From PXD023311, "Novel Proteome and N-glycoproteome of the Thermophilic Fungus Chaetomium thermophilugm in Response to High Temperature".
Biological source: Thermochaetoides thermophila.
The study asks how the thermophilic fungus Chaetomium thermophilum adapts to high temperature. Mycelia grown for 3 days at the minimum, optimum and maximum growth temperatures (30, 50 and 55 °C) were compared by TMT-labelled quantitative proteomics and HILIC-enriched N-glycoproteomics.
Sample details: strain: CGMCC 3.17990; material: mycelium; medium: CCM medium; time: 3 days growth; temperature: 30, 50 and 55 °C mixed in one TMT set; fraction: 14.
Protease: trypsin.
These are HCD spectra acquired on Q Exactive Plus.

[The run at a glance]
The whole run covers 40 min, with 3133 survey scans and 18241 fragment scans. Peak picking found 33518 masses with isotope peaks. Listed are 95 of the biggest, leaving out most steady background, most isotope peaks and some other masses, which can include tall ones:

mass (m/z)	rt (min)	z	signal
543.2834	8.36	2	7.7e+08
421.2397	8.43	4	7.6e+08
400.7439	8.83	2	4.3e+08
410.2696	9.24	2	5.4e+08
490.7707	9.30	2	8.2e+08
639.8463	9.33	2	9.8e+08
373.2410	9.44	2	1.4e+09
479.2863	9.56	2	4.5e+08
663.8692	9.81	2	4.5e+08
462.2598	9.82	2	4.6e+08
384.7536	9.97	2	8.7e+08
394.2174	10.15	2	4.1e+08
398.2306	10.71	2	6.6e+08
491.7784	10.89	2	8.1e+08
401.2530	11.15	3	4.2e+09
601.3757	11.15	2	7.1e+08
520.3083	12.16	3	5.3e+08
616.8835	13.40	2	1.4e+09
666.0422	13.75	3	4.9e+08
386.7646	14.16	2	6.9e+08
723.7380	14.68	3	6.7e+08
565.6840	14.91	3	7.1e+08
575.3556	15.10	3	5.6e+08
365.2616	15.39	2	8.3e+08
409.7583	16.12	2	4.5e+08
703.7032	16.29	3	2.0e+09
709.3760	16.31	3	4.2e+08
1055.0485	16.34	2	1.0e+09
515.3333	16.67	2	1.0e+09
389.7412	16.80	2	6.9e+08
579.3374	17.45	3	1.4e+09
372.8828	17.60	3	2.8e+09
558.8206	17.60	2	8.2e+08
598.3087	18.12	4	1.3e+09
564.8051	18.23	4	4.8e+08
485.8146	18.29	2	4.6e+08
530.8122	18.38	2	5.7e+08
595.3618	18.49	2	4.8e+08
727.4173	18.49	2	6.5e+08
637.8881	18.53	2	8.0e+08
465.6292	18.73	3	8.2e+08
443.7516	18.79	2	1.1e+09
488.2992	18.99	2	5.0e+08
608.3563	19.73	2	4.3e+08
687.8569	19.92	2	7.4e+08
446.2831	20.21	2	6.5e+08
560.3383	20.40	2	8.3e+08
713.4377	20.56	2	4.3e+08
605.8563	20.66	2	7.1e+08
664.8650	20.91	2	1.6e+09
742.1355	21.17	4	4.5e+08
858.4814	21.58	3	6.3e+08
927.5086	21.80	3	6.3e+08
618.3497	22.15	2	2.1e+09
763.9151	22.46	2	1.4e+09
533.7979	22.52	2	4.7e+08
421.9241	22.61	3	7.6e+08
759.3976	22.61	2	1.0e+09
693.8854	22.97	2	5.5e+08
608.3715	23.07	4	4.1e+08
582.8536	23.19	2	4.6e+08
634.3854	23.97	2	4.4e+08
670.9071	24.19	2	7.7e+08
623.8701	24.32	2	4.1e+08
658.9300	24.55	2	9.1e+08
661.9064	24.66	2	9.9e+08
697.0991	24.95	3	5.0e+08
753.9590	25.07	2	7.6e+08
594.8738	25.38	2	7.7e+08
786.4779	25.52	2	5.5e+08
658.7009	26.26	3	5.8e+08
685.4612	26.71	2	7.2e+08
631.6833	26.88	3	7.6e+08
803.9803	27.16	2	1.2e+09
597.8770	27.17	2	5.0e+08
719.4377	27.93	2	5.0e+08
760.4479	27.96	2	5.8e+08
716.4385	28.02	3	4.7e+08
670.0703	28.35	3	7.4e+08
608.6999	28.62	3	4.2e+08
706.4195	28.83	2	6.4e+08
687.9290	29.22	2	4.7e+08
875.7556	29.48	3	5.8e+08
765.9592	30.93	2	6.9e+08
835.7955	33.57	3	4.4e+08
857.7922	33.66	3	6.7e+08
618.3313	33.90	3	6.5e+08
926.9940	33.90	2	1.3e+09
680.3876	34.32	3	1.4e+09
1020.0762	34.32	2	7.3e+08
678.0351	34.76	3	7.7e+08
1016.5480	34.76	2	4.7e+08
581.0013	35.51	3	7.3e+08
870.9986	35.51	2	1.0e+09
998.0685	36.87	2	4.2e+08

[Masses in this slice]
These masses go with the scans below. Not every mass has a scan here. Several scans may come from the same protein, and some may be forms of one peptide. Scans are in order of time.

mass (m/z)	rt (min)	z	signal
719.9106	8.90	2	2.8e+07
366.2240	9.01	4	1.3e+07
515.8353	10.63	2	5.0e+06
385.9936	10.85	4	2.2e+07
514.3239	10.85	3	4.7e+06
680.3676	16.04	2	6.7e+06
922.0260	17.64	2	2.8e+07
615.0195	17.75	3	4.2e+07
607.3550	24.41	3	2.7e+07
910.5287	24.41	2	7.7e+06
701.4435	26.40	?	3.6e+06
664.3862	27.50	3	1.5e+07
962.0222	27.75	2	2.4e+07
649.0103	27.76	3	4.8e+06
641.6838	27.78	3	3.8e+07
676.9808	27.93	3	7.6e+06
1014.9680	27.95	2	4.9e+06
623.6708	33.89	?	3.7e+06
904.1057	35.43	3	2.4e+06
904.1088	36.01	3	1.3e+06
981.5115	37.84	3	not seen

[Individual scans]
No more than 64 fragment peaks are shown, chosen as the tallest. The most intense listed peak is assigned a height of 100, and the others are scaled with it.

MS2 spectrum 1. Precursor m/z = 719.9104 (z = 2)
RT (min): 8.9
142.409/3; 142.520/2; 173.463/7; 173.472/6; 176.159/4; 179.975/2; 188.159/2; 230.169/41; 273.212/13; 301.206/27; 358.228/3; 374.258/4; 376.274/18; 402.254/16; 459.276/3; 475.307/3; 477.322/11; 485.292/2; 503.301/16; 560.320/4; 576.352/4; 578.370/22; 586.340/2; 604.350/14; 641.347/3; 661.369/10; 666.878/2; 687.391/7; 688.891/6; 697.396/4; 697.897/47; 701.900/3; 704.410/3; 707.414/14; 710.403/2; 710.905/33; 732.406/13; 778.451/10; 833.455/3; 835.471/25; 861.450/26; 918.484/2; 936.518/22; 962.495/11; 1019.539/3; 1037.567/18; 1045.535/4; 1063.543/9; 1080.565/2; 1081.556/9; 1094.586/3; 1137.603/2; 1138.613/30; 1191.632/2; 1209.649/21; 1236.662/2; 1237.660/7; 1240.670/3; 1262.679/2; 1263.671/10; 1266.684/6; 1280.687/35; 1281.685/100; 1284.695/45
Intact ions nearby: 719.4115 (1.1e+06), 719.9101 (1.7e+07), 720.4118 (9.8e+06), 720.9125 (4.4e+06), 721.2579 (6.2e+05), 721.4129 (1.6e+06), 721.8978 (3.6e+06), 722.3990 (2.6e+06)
Peak identities: {"y_1 +K(tmt)": 376.274, "y_2 +T": 477.322, "y_3 +T": 578.370, "y_4 +E": 707.414, "y_5 +A": 778.451, "y_6 +G": 835.471, "y_7 +T": 936.518, "y_8 +T": 1037.567, "y_9 +T": 1138.613, "b_1 +(tmt)-A": 301.206, "b_2 +T": 402.254, "b_3 +T": 503.301, "b_4 +T": 604.350, "b_5 +G": 661.369, "b_6 +A": 732.406, "b_7 +E": 861.450, "b_8 +T": 962.495, "b_9 +T": 1063.543, "b_3-H2O": 485.292, "b_4-H2O": 586.340, "b_9-H2O": 1045.535, "a_1": 273.212, "a_2": 374.258, "a_3": 475.307, "a_4": 576.352, "a_6": 704.410, "a_7": 833.455, "precursor-H2O(2+)": 710.905, "cleaved tag": 230.169}
Peptide candidates:
  (tmt)-ATTTGAETTK(tmt) (0.99)

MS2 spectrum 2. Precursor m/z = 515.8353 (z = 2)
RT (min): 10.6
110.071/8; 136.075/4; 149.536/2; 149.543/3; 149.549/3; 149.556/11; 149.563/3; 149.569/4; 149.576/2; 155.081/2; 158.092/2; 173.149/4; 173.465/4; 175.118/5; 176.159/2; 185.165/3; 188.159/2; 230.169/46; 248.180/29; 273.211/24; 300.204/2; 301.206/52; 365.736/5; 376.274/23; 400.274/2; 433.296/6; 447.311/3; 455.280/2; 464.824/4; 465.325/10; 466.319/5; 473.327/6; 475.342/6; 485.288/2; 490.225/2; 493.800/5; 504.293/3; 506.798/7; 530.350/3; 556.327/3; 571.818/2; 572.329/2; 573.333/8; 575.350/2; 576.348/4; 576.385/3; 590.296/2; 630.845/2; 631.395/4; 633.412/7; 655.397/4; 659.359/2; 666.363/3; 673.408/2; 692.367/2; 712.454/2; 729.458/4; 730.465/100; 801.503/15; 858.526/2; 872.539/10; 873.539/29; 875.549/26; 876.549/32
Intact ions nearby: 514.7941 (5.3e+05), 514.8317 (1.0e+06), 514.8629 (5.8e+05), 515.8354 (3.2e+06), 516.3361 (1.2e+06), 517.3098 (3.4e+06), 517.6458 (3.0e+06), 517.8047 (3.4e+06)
Peak identities: -
Peptide candidates: no peptide assigned

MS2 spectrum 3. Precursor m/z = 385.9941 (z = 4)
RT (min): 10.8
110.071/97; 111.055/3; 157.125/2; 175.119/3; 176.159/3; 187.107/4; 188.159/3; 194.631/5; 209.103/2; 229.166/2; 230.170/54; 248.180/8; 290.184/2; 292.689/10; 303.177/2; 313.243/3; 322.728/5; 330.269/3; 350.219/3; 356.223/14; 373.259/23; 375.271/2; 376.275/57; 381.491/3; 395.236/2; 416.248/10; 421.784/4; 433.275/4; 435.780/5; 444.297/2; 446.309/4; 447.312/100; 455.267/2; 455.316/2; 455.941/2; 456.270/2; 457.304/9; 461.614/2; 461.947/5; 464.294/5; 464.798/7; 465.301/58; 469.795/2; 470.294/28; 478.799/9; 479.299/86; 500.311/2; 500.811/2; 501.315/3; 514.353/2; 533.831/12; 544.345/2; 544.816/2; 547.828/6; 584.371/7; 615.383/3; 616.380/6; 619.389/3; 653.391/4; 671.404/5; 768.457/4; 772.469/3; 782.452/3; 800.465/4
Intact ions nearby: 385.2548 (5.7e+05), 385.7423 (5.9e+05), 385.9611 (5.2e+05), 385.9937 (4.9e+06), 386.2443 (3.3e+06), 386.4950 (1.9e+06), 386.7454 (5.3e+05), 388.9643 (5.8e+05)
Peak identities: {"y_1 +K(tmt)": 376.275, "y_2 +A": 447.312, "y_3 +H": 584.371, "y_3(2+)": 292.689, "y_4 +S": 671.404, "y_5 +P": 768.457, "b_1 +(tmt)-W": 416.248, "b_3(2+) +K(tmt)P": 435.780, "b_4(2+) +S": 479.299, "b_5(2+) +H": 547.828, "y_4-H2O": 653.391, "b_4-H2O(2+)": 470.294, "precursor-H2O(4+)": 381.491, "internal HA": 209.103, "internal K(tmt)P": 455.316, "immonium H": 110.071, "cleaved tag": 230.170}
Peptide candidates:
  (tmt)-WK(tmt)PSHAK(tmt) (0.99)

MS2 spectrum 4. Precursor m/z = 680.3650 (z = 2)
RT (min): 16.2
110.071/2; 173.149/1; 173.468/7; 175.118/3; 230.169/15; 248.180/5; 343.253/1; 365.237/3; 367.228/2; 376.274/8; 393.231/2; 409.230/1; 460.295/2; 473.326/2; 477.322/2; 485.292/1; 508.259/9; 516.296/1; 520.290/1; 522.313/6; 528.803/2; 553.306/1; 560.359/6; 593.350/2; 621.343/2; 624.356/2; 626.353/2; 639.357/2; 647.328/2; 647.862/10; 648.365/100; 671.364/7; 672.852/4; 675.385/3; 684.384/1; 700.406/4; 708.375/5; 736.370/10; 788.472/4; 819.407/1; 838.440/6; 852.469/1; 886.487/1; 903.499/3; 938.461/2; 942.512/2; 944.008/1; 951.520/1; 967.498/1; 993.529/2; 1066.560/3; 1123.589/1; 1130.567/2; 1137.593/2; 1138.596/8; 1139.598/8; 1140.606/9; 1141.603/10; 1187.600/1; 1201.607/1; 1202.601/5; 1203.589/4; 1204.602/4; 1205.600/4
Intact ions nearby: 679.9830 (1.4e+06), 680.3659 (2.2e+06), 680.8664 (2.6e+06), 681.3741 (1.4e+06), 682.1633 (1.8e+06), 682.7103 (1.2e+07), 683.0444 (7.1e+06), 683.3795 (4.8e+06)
Peak identities: {"y_1 +K(tmt)": 376.274, "y_2 +T": 477.322, "y_3 +M(ox)": 624.356, "y_5 +ID": 852.469, "y_6 +D": 967.498, "b_1 +(tmt)-Y": 393.231, "b_2 +D": 508.259, "b_3 +I": 621.343, "b_4 +D": 736.370, "y_2-NH3": 460.295, "y_3-CH4SO": 560.359, "y_4-CH4SO": 675.385, "y_5-CH4SO": 788.472, "y_6-CH4SO": 903.499, "b_5-CH4SO": 819.407, "a_1": 365.237, "a_3": 593.350, "a_4": 708.375, "precursor-CH4SO(2+)": 648.365, "precursor-H2O(2+)": 671.364, "cleaved tag": 230.169}
Peptide candidates:
  (tmt)-YDIDM(ox)TK(tmt) (0.99)

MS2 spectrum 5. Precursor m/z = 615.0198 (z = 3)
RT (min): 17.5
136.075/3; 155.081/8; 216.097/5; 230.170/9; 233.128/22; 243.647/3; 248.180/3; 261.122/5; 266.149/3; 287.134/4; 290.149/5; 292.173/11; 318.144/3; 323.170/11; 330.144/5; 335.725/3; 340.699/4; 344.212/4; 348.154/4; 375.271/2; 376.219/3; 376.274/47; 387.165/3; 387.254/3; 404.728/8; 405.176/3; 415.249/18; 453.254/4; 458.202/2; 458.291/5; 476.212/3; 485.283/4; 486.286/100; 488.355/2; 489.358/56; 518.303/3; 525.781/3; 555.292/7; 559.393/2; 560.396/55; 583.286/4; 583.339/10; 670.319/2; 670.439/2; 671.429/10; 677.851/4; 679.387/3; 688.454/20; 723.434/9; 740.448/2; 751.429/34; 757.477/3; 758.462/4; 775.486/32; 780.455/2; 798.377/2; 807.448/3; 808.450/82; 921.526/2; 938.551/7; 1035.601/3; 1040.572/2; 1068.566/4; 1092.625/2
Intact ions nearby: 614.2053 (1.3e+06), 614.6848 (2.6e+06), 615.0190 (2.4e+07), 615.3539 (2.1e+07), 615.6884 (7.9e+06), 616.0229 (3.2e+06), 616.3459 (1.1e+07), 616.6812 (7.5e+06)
Peak identities: {"y_1 +K(tmt)": 376.274, "y_2 +I": 489.358, "y_3 +A": 560.396, "y_4 +Q": 688.454, "y_5 +S": 775.486, "y_6 +Y": 938.551, "y_7 +P": 1035.601, "y_7(2+)": 518.303, "y_8 +G": 1092.625, "y_11(2+) +PPA": 679.387, "b_1 +(tmt)-N": 344.212, "b_2 +A": 415.249, "b_3 +A": 486.286, "b_4 +P": 583.339, "b_6 +PA": 751.429, "b_7 +G": 808.450, "b_9 +PY": 1068.566, "y_4-H2O": 670.439, "y_4-NH3": 671.429, "y_5-H2O": 757.477, "y_5-NH3": 758.462, "y_6-NH3": 921.526, "a_2": 387.254, "a_3": 458.291, "a_6": 723.434, "a_7": 780.455, "a_9": 1040.572, "internal GP": 155.081, "internal SQ": 216.097, "internal PY-CO": 233.128, "internal PY": 261.122, "internal APP": 266.149, "internal SQA": 287.134, "internal GPY": 318.144, "internal PPAG": 323.170, "internal PYS-H2O": 330.144, "internal PYS": 348.154, "internal GPYS": 405.176, "internal PYSQ": 476.212, "internal PPAGPY": 583.286, "immonium Y": 136.075, "cleaved tag": 230.170}
Peptide candidates:
  (tmt)-NAAPPAGPYSQAIK(tmt) (0.99)

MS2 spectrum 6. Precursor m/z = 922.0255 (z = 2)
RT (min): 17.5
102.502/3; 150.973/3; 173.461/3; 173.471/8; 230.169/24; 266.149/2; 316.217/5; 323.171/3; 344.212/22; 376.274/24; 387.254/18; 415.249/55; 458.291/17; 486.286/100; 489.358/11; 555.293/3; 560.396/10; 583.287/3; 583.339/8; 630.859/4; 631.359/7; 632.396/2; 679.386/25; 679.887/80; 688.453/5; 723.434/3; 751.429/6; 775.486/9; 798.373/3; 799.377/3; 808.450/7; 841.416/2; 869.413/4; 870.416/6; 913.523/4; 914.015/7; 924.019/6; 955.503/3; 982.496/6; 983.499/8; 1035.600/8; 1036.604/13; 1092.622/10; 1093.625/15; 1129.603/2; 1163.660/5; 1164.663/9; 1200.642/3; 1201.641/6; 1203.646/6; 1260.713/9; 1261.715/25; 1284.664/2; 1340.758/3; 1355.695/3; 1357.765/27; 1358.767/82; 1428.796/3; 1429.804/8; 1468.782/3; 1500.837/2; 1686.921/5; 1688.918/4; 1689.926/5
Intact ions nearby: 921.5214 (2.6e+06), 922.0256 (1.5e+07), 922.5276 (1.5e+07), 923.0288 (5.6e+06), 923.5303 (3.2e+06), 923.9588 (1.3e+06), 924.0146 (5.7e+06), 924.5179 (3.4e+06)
The same neutral mass as scan 5, at another charge and at about the same time. Shared peaks include that scan's y_1, y_2, y_3, y_4, y_5, y_7, y_8 and y_11(2+).
Peak identities: {"y_1 +K(tmt)": 376.274, "y_2 +I": 489.358, "y_3 +A": 560.396, "y_4 +Q": 688.453, "y_5 +S": 775.486, "y_7 +PY": 1035.600, "y_8 +G": 1092.622, "y_9 +A": 1163.660, "y_10 +P": 1260.713, "y_10(2+)": 630.859, "y_11 +P": 1357.765, "y_11(2+)": 679.386, "y_12 +A": 1428.796, "b_1 +(tmt)-N": 344.212, "b_2 +A": 415.249, "b_3 +A": 486.286, "b_4 +P": 583.339, "b_6 +PA": 751.429, "b_7 +G": 808.450, "a_1": 316.217, "a_2": 387.254, "a_3": 458.291, "a_6": 723.434, "internal APP": 266.149, "internal PPAG": 323.171, "internal PPAGPY": 583.287, "cleaved tag": 230.169}
Peptide candidates:
  (tmt)-NAAPPAGPYSQAIK(tmt) (0.99)

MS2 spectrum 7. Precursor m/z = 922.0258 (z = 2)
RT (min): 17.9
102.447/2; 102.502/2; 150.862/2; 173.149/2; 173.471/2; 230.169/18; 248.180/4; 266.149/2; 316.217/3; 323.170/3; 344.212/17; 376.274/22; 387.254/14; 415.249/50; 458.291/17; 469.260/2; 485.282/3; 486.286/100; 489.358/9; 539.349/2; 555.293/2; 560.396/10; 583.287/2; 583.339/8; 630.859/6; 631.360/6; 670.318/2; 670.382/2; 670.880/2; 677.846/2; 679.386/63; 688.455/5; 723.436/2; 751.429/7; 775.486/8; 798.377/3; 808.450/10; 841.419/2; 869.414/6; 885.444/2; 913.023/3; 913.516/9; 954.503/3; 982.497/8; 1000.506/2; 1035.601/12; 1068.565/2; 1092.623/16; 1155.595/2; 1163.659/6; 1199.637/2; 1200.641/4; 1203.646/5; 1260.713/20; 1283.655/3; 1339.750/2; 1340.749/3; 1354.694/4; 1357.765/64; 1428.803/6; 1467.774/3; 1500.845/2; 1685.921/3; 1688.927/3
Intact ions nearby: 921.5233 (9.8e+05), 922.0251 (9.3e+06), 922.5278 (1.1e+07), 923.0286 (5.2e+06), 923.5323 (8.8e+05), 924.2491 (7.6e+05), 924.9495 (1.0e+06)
Same neutral mass as scan 5, at another charge and at about the same time. Recurring here: scan 5's y_1, y_2, y_3, y_4, y_5, y_7, y_8 and y_11(2+).
Peak identities: {"y_1 +K(tmt)": 376.274, "y_2 +I": 489.358, "y_3 +A": 560.396, "y_4 +Q": 688.455, "y_5 +S": 775.486, "y_7 +PY": 1035.601, "y_8 +G": 1092.623, "y_9 +A": 1163.659, "y_10 +P": 1260.713, "y_10(2+)": 630.859, "y_11 +P": 1357.765, "y_11(2+)": 679.386, "y_12 +A": 1428.803, "b_1 +(tmt)-N": 344.212, "b_2 +A": 415.249, "b_3 +A": 486.286, "b_4 +P": 583.339, "b_6 +PA": 751.429, "b_7 +G": 808.450, "b_9 +PY": 1068.565, "b_10 +S": 1155.595, "b_11 +Q": 1283.655, "b_12 +A": 1354.694, "b_13 +I": 1467.774, "y_11-H2O": 1339.750, "y_11-NH3": 1340.749, "y_11-H2O(2+)": 670.382, "b_3-NH3": 469.260, "a_1": 316.217, "a_2": 387.254, "a_3": 458.291, "a_6": 723.436, "precursor-H2O(2+)": 913.023, "precursor-NH3(2+)": 913.516, "internal APP": 266.149, "internal PPAG": 323.170, "internal PPAGPY": 583.287, "cleaved tag": 230.169, "y_10(2+) M+1": 631.360, "y_11-H2O(2+) M+1": 670.880}
Peptide candidates:
  (tmt)-NAAPPAGPYSQAIK(tmt) (0.99)

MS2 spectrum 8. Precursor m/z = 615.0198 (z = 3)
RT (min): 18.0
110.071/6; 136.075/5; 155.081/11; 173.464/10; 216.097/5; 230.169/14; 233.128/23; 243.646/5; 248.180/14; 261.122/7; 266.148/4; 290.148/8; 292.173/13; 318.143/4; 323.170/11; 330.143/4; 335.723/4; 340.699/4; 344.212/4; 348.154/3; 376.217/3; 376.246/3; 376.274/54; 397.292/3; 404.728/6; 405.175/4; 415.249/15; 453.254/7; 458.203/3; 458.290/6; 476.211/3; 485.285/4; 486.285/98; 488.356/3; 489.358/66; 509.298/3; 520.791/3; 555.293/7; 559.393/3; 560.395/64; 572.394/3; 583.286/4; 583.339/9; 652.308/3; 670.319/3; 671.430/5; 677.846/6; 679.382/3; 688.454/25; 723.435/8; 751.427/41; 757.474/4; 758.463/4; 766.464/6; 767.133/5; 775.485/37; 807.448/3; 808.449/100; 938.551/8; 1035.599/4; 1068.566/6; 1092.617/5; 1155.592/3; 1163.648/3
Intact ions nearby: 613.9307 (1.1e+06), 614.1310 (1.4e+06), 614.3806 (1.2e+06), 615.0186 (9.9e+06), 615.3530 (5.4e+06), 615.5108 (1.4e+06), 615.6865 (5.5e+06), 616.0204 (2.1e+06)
Same precursor as scan 5. The peaks in common include scan 5's y_2, y_3, y_4, y_5, y_6, y_7, y_8 and y_11(2+).
Peak identities: {"y_1 +K(tmt)": 376.274, "y_2 +I": 489.358, "y_3 +A": 560.395, "y_4 +Q": 688.454, "y_5 +S": 775.485, "y_6 +Y": 938.551, "y_7 +P": 1035.599, "y_8 +G": 1092.617, "y_9 +A": 1163.648, "y_11(2+) +PP": 679.382, "b_1 +(tmt)-N": 344.212, "b_2 +A": 415.249, "b_3 +A": 486.285, "b_4 +P": 583.339, "b_6 +PA": 751.427, "b_7 +G": 808.449, "b_9 +PY": 1068.566, "b_10 +S": 1155.592, "y_4-NH3": 671.430, "y_5-H2O": 757.474, "y_5-NH3": 758.463, "y_7-H2O(2+)": 509.298, "a_3": 458.290, "a_6": 723.435, "internal GP": 155.081, "internal SQ": 216.097, "internal PY-CO": 233.128, "internal PY": 261.122, "internal APP": 266.148, "internal GPY": 318.143, "internal PPAG": 323.170, "internal PYS-H2O": 330.143, "internal PYS": 348.154, "internal GPYS": 405.175, "internal PYSQ": 476.211, "internal PPAGPY": 583.286, "immonium Y": 136.075, "cleaved tag": 230.169}
Peptide candidates:
  (tmt)-NAAPPAGPYSQAIK(tmt) (0.99)

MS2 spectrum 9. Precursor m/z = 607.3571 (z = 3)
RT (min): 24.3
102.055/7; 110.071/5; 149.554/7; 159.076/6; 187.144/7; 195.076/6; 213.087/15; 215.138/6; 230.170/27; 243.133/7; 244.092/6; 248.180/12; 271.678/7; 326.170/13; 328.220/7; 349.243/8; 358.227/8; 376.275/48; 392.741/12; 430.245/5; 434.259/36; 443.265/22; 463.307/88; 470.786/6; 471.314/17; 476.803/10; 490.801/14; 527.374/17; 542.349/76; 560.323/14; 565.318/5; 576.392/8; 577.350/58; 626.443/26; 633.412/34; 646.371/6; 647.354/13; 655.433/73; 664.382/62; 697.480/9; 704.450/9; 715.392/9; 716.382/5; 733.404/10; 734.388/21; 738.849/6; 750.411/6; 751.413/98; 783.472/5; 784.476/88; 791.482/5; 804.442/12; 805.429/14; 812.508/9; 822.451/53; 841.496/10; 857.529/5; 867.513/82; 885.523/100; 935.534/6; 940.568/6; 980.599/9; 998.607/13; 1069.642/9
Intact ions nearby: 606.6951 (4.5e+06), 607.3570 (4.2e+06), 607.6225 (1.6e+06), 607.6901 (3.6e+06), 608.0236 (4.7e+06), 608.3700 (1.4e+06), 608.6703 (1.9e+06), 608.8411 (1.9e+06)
Peak identities: {"y_1 +K(tmt)": 376.275, "y_2 +S": 463.307, "y_3 +N": 577.350, "y_4 +S": 664.382, "y_5 +S": 751.413, "y_6 +A": 822.451, "y_7 +L": 935.534, "b_1 +(tmt)-Q": 358.227, "b_2 +L": 471.314, "b_3 +A": 542.349, "b_4 +L": 655.433, "b_5 +E": 784.476, "b_6 +T": 885.523, "b_7 +L": 998.607, "b_8 +A": 1069.642, "y_3-NH3": 560.323, "y_4-H2O": 646.371, "y_4-NH3": 647.354, "y_5-H2O": 733.404, "y_5-NH3": 734.388, "y_6-H2O": 804.442, "y_6-NH3": 805.429, "b_6-H2O": 867.513, "b_7-H2O": 980.599, "a_6": 857.529, "internal AS": 159.076, "internal TL-CO": 187.144, "internal TL": 215.138, "internal LE": 243.133, "immonium E": 102.055, "cleaved tag": 230.170}
Peptide candidates:
  (tmt)-QLALETLASSNSK(tmt) (0.99)

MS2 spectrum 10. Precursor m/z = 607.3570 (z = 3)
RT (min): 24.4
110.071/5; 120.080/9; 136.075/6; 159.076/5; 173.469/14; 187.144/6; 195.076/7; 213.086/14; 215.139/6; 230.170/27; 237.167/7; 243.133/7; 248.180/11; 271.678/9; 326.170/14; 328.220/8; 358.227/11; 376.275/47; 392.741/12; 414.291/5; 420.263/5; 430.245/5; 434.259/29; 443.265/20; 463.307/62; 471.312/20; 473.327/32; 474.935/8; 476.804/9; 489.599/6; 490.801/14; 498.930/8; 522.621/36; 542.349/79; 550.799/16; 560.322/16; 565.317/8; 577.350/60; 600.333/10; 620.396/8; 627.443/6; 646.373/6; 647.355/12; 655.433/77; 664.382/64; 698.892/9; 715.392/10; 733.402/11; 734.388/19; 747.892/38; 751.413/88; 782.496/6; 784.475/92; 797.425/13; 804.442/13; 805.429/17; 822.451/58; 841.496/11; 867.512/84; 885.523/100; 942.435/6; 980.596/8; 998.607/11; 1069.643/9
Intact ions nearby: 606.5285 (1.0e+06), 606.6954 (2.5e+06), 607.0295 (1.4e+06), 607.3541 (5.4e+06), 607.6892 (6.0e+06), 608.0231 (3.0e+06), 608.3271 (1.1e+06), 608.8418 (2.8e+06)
The same precursor as scan 9 and at about the same time. The peaks in common include that scan's b_7, b_8, y_1, y_2, y_3, y_4, y_5 and y_6.
Peak identities: {"y_1 +K(tmt)": 376.275, "y_2 +S": 463.307, "y_3 +N": 577.350, "y_4 +S": 664.382, "y_5 +S": 751.413, "y_6 +A": 822.451, "b_1 +(tmt)-Q": 358.227, "b_2 +L": 471.312, "b_3 +A": 542.349, "b_4 +L": 655.433, "b_5 +E": 784.475, "b_6 +T": 885.523, "b_7 +L": 998.607, "b_8 +A": 1069.643, "y_3-NH3": 560.322, "y_4-H2O": 646.373, "y_4-NH3": 647.355, "y_5-H2O": 733.402, "y_5-NH3": 734.388, "y_6-H2O": 804.442, "y_6-NH3": 805.429, "b_6-H2O": 867.512, "b_7-H2O": 980.596, "a_4": 627.443, "internal AS": 159.076, "internal TL-CO": 187.144, "internal TL": 215.139, "internal LE": 243.133, "cleaved tag": 230.170}
Peptide candidates:
  (tmt)-QLALETLASSNSK(tmt) (0.99)

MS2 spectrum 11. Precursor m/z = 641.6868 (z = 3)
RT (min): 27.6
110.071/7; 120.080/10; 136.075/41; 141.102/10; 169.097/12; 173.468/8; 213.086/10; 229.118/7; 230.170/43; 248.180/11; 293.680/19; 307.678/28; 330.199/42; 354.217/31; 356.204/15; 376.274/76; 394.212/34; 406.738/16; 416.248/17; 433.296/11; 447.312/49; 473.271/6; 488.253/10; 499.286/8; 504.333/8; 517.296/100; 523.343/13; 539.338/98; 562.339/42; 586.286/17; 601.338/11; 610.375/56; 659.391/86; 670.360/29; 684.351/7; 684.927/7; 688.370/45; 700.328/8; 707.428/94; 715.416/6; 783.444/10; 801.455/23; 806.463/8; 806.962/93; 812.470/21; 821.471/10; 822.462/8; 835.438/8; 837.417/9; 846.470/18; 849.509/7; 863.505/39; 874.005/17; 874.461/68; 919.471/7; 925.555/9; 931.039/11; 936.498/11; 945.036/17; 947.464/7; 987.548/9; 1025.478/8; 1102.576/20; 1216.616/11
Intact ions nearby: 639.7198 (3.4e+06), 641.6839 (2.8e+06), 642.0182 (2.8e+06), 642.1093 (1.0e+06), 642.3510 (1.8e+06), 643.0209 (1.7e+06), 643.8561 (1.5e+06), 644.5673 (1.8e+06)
Peak identities: {"y_1 +K(tmt)": 376.274, "y_2 +Y": 539.338, "y_3 +A": 610.375, "y_4 +P": 707.428, "y_4(2+)": 354.217, "y_5 +N": 821.471, "y_6 +D": 936.498, "b_1 +(tmt)-W": 416.248, "b_2 +T": 517.296, "b_5 +PPY": 874.461, "b_6 +I": 987.548, "b_7 +D": 1102.576, "b_8 +N": 1216.616, "y_6-NH3": 919.471, "b_2-H2O": 499.286, "a_5": 846.470, "internal PA-CO": 141.102, "internal PA": 169.097, "internal ID": 229.118, "internal PPYID": 586.286, "internal PPYIDN": 700.328, "immonium Y": 136.075, "cleaved tag": 230.170}
Peptide candidates:
  (tmt)-WTPPYIDNPAYK(tmt) (0.99)

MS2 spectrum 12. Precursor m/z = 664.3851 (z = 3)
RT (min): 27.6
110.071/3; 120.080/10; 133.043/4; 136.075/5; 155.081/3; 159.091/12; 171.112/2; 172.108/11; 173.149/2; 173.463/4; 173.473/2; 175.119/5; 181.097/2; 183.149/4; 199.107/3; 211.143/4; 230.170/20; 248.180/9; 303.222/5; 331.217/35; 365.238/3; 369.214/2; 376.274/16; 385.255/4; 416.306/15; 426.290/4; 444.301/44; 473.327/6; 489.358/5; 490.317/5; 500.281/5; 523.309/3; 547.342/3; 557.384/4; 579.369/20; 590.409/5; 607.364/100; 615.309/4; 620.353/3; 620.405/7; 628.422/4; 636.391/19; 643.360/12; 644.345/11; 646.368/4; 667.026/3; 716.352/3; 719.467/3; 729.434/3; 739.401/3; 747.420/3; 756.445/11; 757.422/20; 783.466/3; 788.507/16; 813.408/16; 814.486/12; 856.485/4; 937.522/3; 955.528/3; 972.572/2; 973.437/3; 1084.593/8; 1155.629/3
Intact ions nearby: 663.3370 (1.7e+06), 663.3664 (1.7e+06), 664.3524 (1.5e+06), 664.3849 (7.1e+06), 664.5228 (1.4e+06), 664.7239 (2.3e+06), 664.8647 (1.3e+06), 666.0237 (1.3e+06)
Peak identities: {"y_1 +K(tmt)": 376.274, "y_2 +L": 489.358, "y_3 +T": 590.409, "y_5 +PT": 788.507, "b_4": 644.345, "b_5 +L": 757.422, "b_7 +PT": 955.528, "b_7-H2O": 937.522, "b_8-H2O": 1084.593, "a_5": 729.434, "immonium F": 120.080, "cleaved tag": 230.170}
Peptide candidates:
  (tmt)-STPELPTFTPTTLK(tmt) (0.95)

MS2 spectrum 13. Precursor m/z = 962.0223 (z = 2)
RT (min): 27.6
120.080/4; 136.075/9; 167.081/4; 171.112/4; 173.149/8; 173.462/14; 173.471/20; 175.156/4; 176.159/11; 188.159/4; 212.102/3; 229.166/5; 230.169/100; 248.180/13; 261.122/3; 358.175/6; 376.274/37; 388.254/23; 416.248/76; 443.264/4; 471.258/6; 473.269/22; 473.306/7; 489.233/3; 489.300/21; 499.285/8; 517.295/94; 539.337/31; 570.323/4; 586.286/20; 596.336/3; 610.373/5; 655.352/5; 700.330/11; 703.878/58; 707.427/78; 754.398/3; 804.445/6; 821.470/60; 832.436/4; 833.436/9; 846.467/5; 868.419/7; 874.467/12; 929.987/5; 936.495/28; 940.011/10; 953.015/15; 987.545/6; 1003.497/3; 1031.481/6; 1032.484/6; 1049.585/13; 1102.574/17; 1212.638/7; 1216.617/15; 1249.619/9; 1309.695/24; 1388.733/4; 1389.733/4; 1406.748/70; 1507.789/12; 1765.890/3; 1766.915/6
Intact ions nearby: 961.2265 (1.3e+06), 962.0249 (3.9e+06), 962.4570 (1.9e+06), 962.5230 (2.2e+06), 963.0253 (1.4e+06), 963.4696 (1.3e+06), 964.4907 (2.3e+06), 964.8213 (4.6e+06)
Same neutral mass as scan 11, in a different charge state and at about the same time. Shared peaks include scan 11's b_7, b_8, y_1, y_2, y_3, y_4, y_5 and y_6.
Peak identities: {"y_1 +K(tmt)": 376.274, "y_2 +Y": 539.337, "y_3 +A": 610.373, "y_4 +P": 707.427, "y_5 +N": 821.470, "y_6 +D": 936.495, "y_7 +I": 1049.585, "y_8 +Y": 1212.638, "y_9 +P": 1309.695, "y_9(2+)": 655.352, "y_10 +P": 1406.748, "y_10(2+)": 703.878, "y_11 +T": 1507.789, "y_11(2+)": 754.398, "b_1 +(tmt)-W": 416.248, "b_2 +T": 517.295, "b_5 +PPY": 874.467, "b_6 +I": 987.545, "b_7 +D": 1102.574, "b_8 +N": 1216.617, "y_5-NH3": 804.445, "y_10-H2O": 1388.733, "b_2-H2O": 499.285, "b_3-H2O": 596.336, "a_1": 388.254, "a_2": 489.300, "a_5": 846.467, "precursor-H2O(2+)": 953.015, "internal NP": 212.102, "internal PY": 261.122, "internal PPY": 358.175, "internal PPYI": 471.258, "internal PYID": 489.233, "internal PPYID": 586.286, "internal PPYIDN": 700.330, "immonium Y": 136.075, "cleaved tag": 230.169, "y_10-H2O M+1": 1389.733}
Peptide candidates:
  (tmt)-WTPPYIDNPAYK(tmt) (0.99)

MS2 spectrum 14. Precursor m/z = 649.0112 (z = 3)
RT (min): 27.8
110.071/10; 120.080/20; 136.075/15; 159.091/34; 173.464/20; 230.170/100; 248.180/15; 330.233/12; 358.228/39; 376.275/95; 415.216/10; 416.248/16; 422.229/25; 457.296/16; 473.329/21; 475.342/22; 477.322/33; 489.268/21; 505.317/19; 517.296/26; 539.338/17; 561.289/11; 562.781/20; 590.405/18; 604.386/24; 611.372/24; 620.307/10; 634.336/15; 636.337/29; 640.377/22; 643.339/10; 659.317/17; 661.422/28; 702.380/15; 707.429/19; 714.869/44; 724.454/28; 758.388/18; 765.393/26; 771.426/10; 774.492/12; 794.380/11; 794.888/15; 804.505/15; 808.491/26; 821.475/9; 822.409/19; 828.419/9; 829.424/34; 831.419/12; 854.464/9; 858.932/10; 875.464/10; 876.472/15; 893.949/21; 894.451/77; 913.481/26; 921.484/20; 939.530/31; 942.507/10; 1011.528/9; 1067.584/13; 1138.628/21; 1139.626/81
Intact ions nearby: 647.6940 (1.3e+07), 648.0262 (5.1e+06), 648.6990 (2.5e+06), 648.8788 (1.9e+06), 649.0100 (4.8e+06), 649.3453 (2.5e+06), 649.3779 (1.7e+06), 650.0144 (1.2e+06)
Compared with scan 11, this peptide measures about 21.97 Da heavier. Recurring here: that scan's b_1, b_2, y_1, y_2, y_4 and y_5.
Peak identities: {"y_1 +K(tmt)": 376.275, "y_2 +Y": 539.338, "y_4 +PA": 707.429, "y_5 +N": 821.475, "y_10(2+)": 714.869, "y_11(2+) +T": 765.393, "b_1 +(tmt)-W": 416.248, "b_2 +T": 517.296, "precursor-NH3(3+)": 643.339, "immonium Y": 136.075, "immonium W": 159.091, "cleaved tag": 230.170}
Peptide candidates:
  (tmt)-WTPPYIDNPAYK(tmt) + a sodium ion in place of a proton (+21.982 Da) (site open) (0.90)

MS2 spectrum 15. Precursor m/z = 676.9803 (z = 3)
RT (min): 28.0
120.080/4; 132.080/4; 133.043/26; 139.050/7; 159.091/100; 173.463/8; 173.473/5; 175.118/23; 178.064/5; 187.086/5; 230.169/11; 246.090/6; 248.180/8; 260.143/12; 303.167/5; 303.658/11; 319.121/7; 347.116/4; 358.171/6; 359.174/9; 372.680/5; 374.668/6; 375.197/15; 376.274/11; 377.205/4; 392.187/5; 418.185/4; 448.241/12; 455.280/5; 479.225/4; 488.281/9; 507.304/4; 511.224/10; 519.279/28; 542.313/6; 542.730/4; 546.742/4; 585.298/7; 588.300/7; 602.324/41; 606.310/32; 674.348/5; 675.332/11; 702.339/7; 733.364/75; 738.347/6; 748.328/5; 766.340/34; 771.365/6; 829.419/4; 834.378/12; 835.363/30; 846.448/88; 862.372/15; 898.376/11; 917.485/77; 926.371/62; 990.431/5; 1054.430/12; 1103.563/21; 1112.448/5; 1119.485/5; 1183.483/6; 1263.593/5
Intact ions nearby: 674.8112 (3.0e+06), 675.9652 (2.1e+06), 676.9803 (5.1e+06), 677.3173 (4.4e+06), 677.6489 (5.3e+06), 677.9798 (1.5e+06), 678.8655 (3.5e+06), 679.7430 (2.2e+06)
Peak identities: {"y_1 +R": 175.118, "y_3 +AE": 375.197, "y_4 +I": 488.281, "y_5 +N": 602.324, "y_6 +M": 733.364, "y_7 +L": 846.448, "y_8 +A": 917.485, "y_9 +W": 1103.563, "y_10 +C(cam)": 1263.593, "b_1 +(tmt)-M(ox)": 377.205, "b_2 +A": 448.241, "b_3 +A": 519.279, "b_4 +S": 606.310, "b_5 +C(cam)": 766.340, "b_6 +C(cam)": 926.371, "b_7 +W": 1112.448, "b_8 +A": 1183.483, "y_3-NH3": 358.171, "y_5-NH3": 585.298, "y_7-NH3": 829.419, "b_3-CH4SO": 455.280, "b_4-CH4SO": 542.313, "b_4-H2O": 588.300, "b_5-CH4SO": 702.339, "b_5-H2O": 748.328, "b_6-CH4SO": 862.372, "b_8-CH4SO": 1119.485, "a_5": 738.347, "a_6": 898.376, "internal MN": 246.090, "internal C(cam)W-CO": 319.121, "internal C(cam)W": 347.116, "internal LMN": 359.174, "immonium C(cam)": 133.043, "immonium W": 159.091, "cleaved tag": 230.169}
Peptide candidates:
  (tmt)-M(ox)AASC(cam)C(cam)WALMNIAER (0.99)

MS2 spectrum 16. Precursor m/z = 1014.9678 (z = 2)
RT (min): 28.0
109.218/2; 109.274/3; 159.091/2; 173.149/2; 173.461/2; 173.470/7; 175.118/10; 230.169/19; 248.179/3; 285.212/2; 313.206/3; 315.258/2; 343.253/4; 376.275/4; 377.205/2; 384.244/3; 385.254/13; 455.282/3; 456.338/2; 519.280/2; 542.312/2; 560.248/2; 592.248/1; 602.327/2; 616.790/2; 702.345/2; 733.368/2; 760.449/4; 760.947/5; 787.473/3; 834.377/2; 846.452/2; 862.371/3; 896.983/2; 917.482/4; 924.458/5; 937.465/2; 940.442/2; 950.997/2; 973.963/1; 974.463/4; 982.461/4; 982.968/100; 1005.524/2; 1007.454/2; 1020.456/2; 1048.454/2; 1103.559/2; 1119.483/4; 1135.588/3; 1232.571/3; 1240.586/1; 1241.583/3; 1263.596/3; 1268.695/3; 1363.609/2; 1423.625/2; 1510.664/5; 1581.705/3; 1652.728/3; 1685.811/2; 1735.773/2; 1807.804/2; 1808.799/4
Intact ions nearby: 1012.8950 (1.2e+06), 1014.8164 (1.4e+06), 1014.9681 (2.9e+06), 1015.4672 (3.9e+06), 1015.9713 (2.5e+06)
Same neutral mass as scan 15, at another charge and at about the same time. The peaks in common include that scan's b_3, y_1, y_5, y_6, y_7, y_8, y_9 and y_10.
Peak identities: {"y_1 +R": 175.118, "y_5": 602.327, "y_6 +M": 733.368, "y_7 +L": 846.452, "y_8 +A": 917.482, "y_9 +W": 1103.559, "y_10 +C(cam)": 1263.596, "y_11 +C(cam)": 1423.625, "y_12 +S": 1510.664, "y_13 +A": 1581.705, "y_14 +A": 1652.728, "b_1 +(tmt)-M(ox)": 377.205, "b_3 +AA": 519.280, "b_2-CH4SO": 384.244, "b_3-CH4SO": 455.282, "b_4-CH4SO": 542.312, "b_5-CH4SO": 702.345, "b_6-CH4SO": 862.371, "b_7-CH4SO": 1048.454, "b_8-CH4SO": 1119.483, "b_9-CH4SO": 1232.571, "b_10-CH4SO": 1363.609, "precursor-CH4SO(2+)": 982.968, "immonium W": 159.091, "cleaved tag": 230.169}
Peptide candidates:
  (tmt)-M(ox)AASC(cam)C(cam)WALMNIAER (0.90)

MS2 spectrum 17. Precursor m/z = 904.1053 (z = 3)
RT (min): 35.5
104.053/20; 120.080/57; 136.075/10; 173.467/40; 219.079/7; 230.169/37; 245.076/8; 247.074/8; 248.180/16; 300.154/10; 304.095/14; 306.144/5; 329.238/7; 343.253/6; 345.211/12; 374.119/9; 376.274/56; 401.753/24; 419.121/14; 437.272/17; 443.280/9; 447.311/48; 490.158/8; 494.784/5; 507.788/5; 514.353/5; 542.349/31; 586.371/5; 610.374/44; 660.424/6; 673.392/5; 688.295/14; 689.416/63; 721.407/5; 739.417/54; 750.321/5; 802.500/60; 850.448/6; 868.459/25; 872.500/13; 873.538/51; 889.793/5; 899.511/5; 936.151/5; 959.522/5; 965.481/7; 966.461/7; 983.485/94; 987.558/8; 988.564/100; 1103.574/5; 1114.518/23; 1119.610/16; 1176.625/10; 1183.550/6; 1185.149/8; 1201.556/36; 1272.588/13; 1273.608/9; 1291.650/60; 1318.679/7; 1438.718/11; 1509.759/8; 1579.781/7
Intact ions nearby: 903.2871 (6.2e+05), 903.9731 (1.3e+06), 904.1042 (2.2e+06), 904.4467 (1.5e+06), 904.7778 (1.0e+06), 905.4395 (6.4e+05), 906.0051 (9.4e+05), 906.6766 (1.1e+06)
Peak identities: {"y_1 +K(tmt)": 376.274, "y_2 +A": 447.311, "y_3 +Y": 610.374, "y_4 +E": 739.417, "y_5 +E": 868.459, "y_6 +N(deam)": 983.485, "y_7 +M": 1114.518, "y_8 +S": 1201.556, "y_9 +A": 1272.588, "b_1 +(tmt)-V": 329.238, "b_2 +N": 443.280, "b_3 +V": 542.349, "b_4 +F": 689.416, "b_5 +L": 802.500, "b_6 +A": 873.538, "b_7 +D": 988.564, "b_8 +M": 1119.610, "b_9 +G": 1176.625, "b_10 +D": 1291.650, "b_11 +F": 1438.718, "b_12 +A": 1509.759, "y_4-H2O": 721.407, "y_5-H2O": 850.448, "y_6-H2O": 965.481, "y_6-NH3": 966.461, "y_8-H2O": 1183.550, "a_3": 514.353, "internal SM": 219.079, "internal N(deam)E": 245.076, "internal DM": 247.074, "internal LAD": 300.154, "internal DMG": 304.095, "internal FAS": 306.144, "internal N(deam)EE": 374.119, "internal DMGD": 419.121, "immonium M": 104.053, "immonium F": 120.080, "immonium Y": 136.075, "cleaved tag": 230.169}
Peptide candidates:
  (tmt)-VNVFLADMGDFASMN(deam)EEYAK(tmt) (0.99)

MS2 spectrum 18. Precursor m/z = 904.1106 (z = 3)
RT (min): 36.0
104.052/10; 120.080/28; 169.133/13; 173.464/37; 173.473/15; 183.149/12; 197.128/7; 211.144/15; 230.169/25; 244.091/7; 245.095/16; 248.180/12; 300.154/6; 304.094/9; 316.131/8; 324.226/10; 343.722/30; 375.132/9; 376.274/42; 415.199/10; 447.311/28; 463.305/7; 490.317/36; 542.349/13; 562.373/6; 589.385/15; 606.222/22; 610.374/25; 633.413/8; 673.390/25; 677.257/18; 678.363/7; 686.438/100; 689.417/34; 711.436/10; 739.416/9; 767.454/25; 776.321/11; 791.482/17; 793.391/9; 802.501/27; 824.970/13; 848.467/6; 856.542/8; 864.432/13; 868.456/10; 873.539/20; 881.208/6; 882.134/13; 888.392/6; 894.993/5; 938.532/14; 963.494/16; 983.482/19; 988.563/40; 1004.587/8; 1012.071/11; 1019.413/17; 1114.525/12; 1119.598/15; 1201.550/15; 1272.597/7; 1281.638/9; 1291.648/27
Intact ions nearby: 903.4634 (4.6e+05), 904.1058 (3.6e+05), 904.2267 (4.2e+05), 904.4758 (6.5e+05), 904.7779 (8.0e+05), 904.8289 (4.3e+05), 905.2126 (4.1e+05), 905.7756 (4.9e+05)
Same precursor as scan 17. Recurring here: that scan's y_2, y_3, y_4, y_5, y_6, y_7, y_8 and y_9.
Peak identities: {"y_1 +K(tmt)": 376.274, "y_2 +A": 447.311, "y_3 +Y": 610.374, "y_4 +E": 739.416, "y_5 +E": 868.456, "y_6 +N(deam)": 983.482, "y_7 +M": 1114.525, "y_8 +S": 1201.550, "y_9 +A": 1272.597, "b_3 +(tmt)-VNV": 542.349, "b_4 +F": 689.417, "b_5 +L": 802.501, "b_6 +A": 873.539, "b_7 +D": 988.563, "b_8 +M": 1119.598, "b_10 +GD": 1291.648, "internal LAD": 300.154, "internal DMG": 304.094, "internal ADMG": 375.132, "immonium M": 104.052, "immonium F": 120.080, "cleaved tag": 230.169}
Peptide candidates:
  (tmt)-VNVFLADMGDFASMN(deam)EEYAK(tmt) (0.99)

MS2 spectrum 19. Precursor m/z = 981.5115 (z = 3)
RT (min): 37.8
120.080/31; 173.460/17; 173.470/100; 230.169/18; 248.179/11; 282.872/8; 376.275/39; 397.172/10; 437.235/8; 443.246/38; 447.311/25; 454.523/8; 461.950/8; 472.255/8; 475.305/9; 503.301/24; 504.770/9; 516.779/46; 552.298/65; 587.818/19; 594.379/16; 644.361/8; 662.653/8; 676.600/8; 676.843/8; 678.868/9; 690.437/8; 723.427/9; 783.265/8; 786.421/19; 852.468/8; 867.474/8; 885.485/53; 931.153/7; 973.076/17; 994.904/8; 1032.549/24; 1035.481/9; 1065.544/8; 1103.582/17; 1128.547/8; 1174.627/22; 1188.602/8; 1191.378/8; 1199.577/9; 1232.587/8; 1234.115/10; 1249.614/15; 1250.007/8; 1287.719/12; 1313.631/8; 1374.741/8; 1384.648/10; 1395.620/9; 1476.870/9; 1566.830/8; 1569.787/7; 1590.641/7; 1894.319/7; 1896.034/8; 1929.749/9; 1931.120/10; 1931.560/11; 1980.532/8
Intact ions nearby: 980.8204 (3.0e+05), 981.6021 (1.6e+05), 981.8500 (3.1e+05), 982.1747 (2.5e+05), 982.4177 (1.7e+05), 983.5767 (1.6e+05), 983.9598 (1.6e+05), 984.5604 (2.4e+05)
Peak identities: {"y_1 +K(tmt)": 376.275, "y_2 +A": 447.311, "y_3 +F": 594.379, "y_4 +E": 723.427, "y_5 +E": 852.468, "y_7 +M(ox)E": 1128.547, "y_8 +A": 1199.577, "y_9 +N": 1313.631, "y_10 +A": 1384.648, "b_3 +(tmt)-SSV": 503.301, "b_6 +PEG": 786.421, "b_7 +V": 885.485, "b_8 +F": 1032.549, "b_9 +A": 1103.582, "b_10 +A": 1174.627, "b_11 +I": 1287.719, "b_12 +S": 1374.741, "y_9-CH4SO": 1249.614, "b_7-H2O": 867.474, "a_3": 475.305, "immonium F": 120.080, "cleaved tag": 230.169}
Peptide candidates:
  (tmt)-SSVPEGVFAAISALANAM(ox)EEEFAK(tmt) (0.99)

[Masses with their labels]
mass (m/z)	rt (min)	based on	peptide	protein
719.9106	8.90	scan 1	(tmt)-ATTTGAETTK(tmt)	Calnexin-like protein (G0SBH4)
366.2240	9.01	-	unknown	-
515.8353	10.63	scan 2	unknown	-
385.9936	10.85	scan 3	(tmt)-WK(tmt)PSHAK(tmt)	Calnexin-like protein (G0SBH4)
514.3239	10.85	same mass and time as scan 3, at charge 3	(tmt)-WK(tmt)PSHAK(tmt)	Calnexin-like protein (G0SBH4)
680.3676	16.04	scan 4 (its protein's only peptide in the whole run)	(tmt)-YDIDM(ox)TK(tmt)	Oxidoreductase-like protein (G0SBG8) (rests on one peptide)
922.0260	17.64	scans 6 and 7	(tmt)-NAAPPAGPYSQAIK(tmt)	Uncharacterized protein (G0SET0)
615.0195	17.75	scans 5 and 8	(tmt)-NAAPPAGPYSQAIK(tmt)	Uncharacterized protein (G0SET0)
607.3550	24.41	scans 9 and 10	(tmt)-QLALETLASSNSK(tmt)	Importin-95 (G0S143)
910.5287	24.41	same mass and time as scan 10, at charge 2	(tmt)-QLALETLASSNSK(tmt)	Importin-95 (G0S143)
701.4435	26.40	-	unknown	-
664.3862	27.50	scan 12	(tmt)-STPELPTFTPTTLK(tmt)	Calnexin-like protein (G0SBH4)
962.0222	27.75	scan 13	(tmt)-WTPPYIDNPAYK(tmt)	Calnexin-like protein (G0SBH4)
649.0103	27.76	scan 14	(tmt)-WTPPYIDNPAYK(tmt) and a sodium ion in place of a proton (+21.982 Da), position not fixed by the fragments	Calnexin-like protein (G0SBH4)
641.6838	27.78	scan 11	(tmt)-WTPPYIDNPAYK(tmt)	Calnexin-like protein (G0SBH4)
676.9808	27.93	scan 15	(tmt)-M(ox)AASC(cam)C(cam)WALMNIAER	Importin-95 (G0S143)
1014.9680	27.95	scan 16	(tmt)-M(ox)AASC(cam)C(cam)WALMNIAER	Importin-95 (G0S143)
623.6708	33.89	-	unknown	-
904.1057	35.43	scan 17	(tmt)-VNVFLADMGDFASMN(deam)EEYAK(tmt)	Uncharacterized protein (G0SET0)
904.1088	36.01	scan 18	(tmt)-VNVFLADMGDFASMN(deam)EEYAK(tmt)	Uncharacterized protein (G0SET0)
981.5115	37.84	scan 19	(tmt)-SSVPEGVFAAISALANAM(ox)EEEFAK(tmt)	Importin-95 (G0S143)

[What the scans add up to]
- Scans 1, 3, 11, 12, 13 and 14: 4 peptides of Calnexin-like protein (CTHT_0053590, G0SBH4, Chaetomium thermophilum). These scans cover residues 46-59, 74-80, 372-383 and 554-563 of its 575 residues.
- Scans 5, 6, 7, 8, 17 and 18: 2 peptides of Uncharacterized protein (CTHT_0059590, G0SET0, Chaetomium thermophilum). These scans cover residues 10-23 and 75-94 of its 264 residues.
- Scans 9, 10, 15, 16 and 19: 3 peptides of Importin-95 (CTHT_0012280, G0S143, Chaetomium thermophilum). These scans cover residues 98-110, 471-485 and 618-641 of its 877 residues.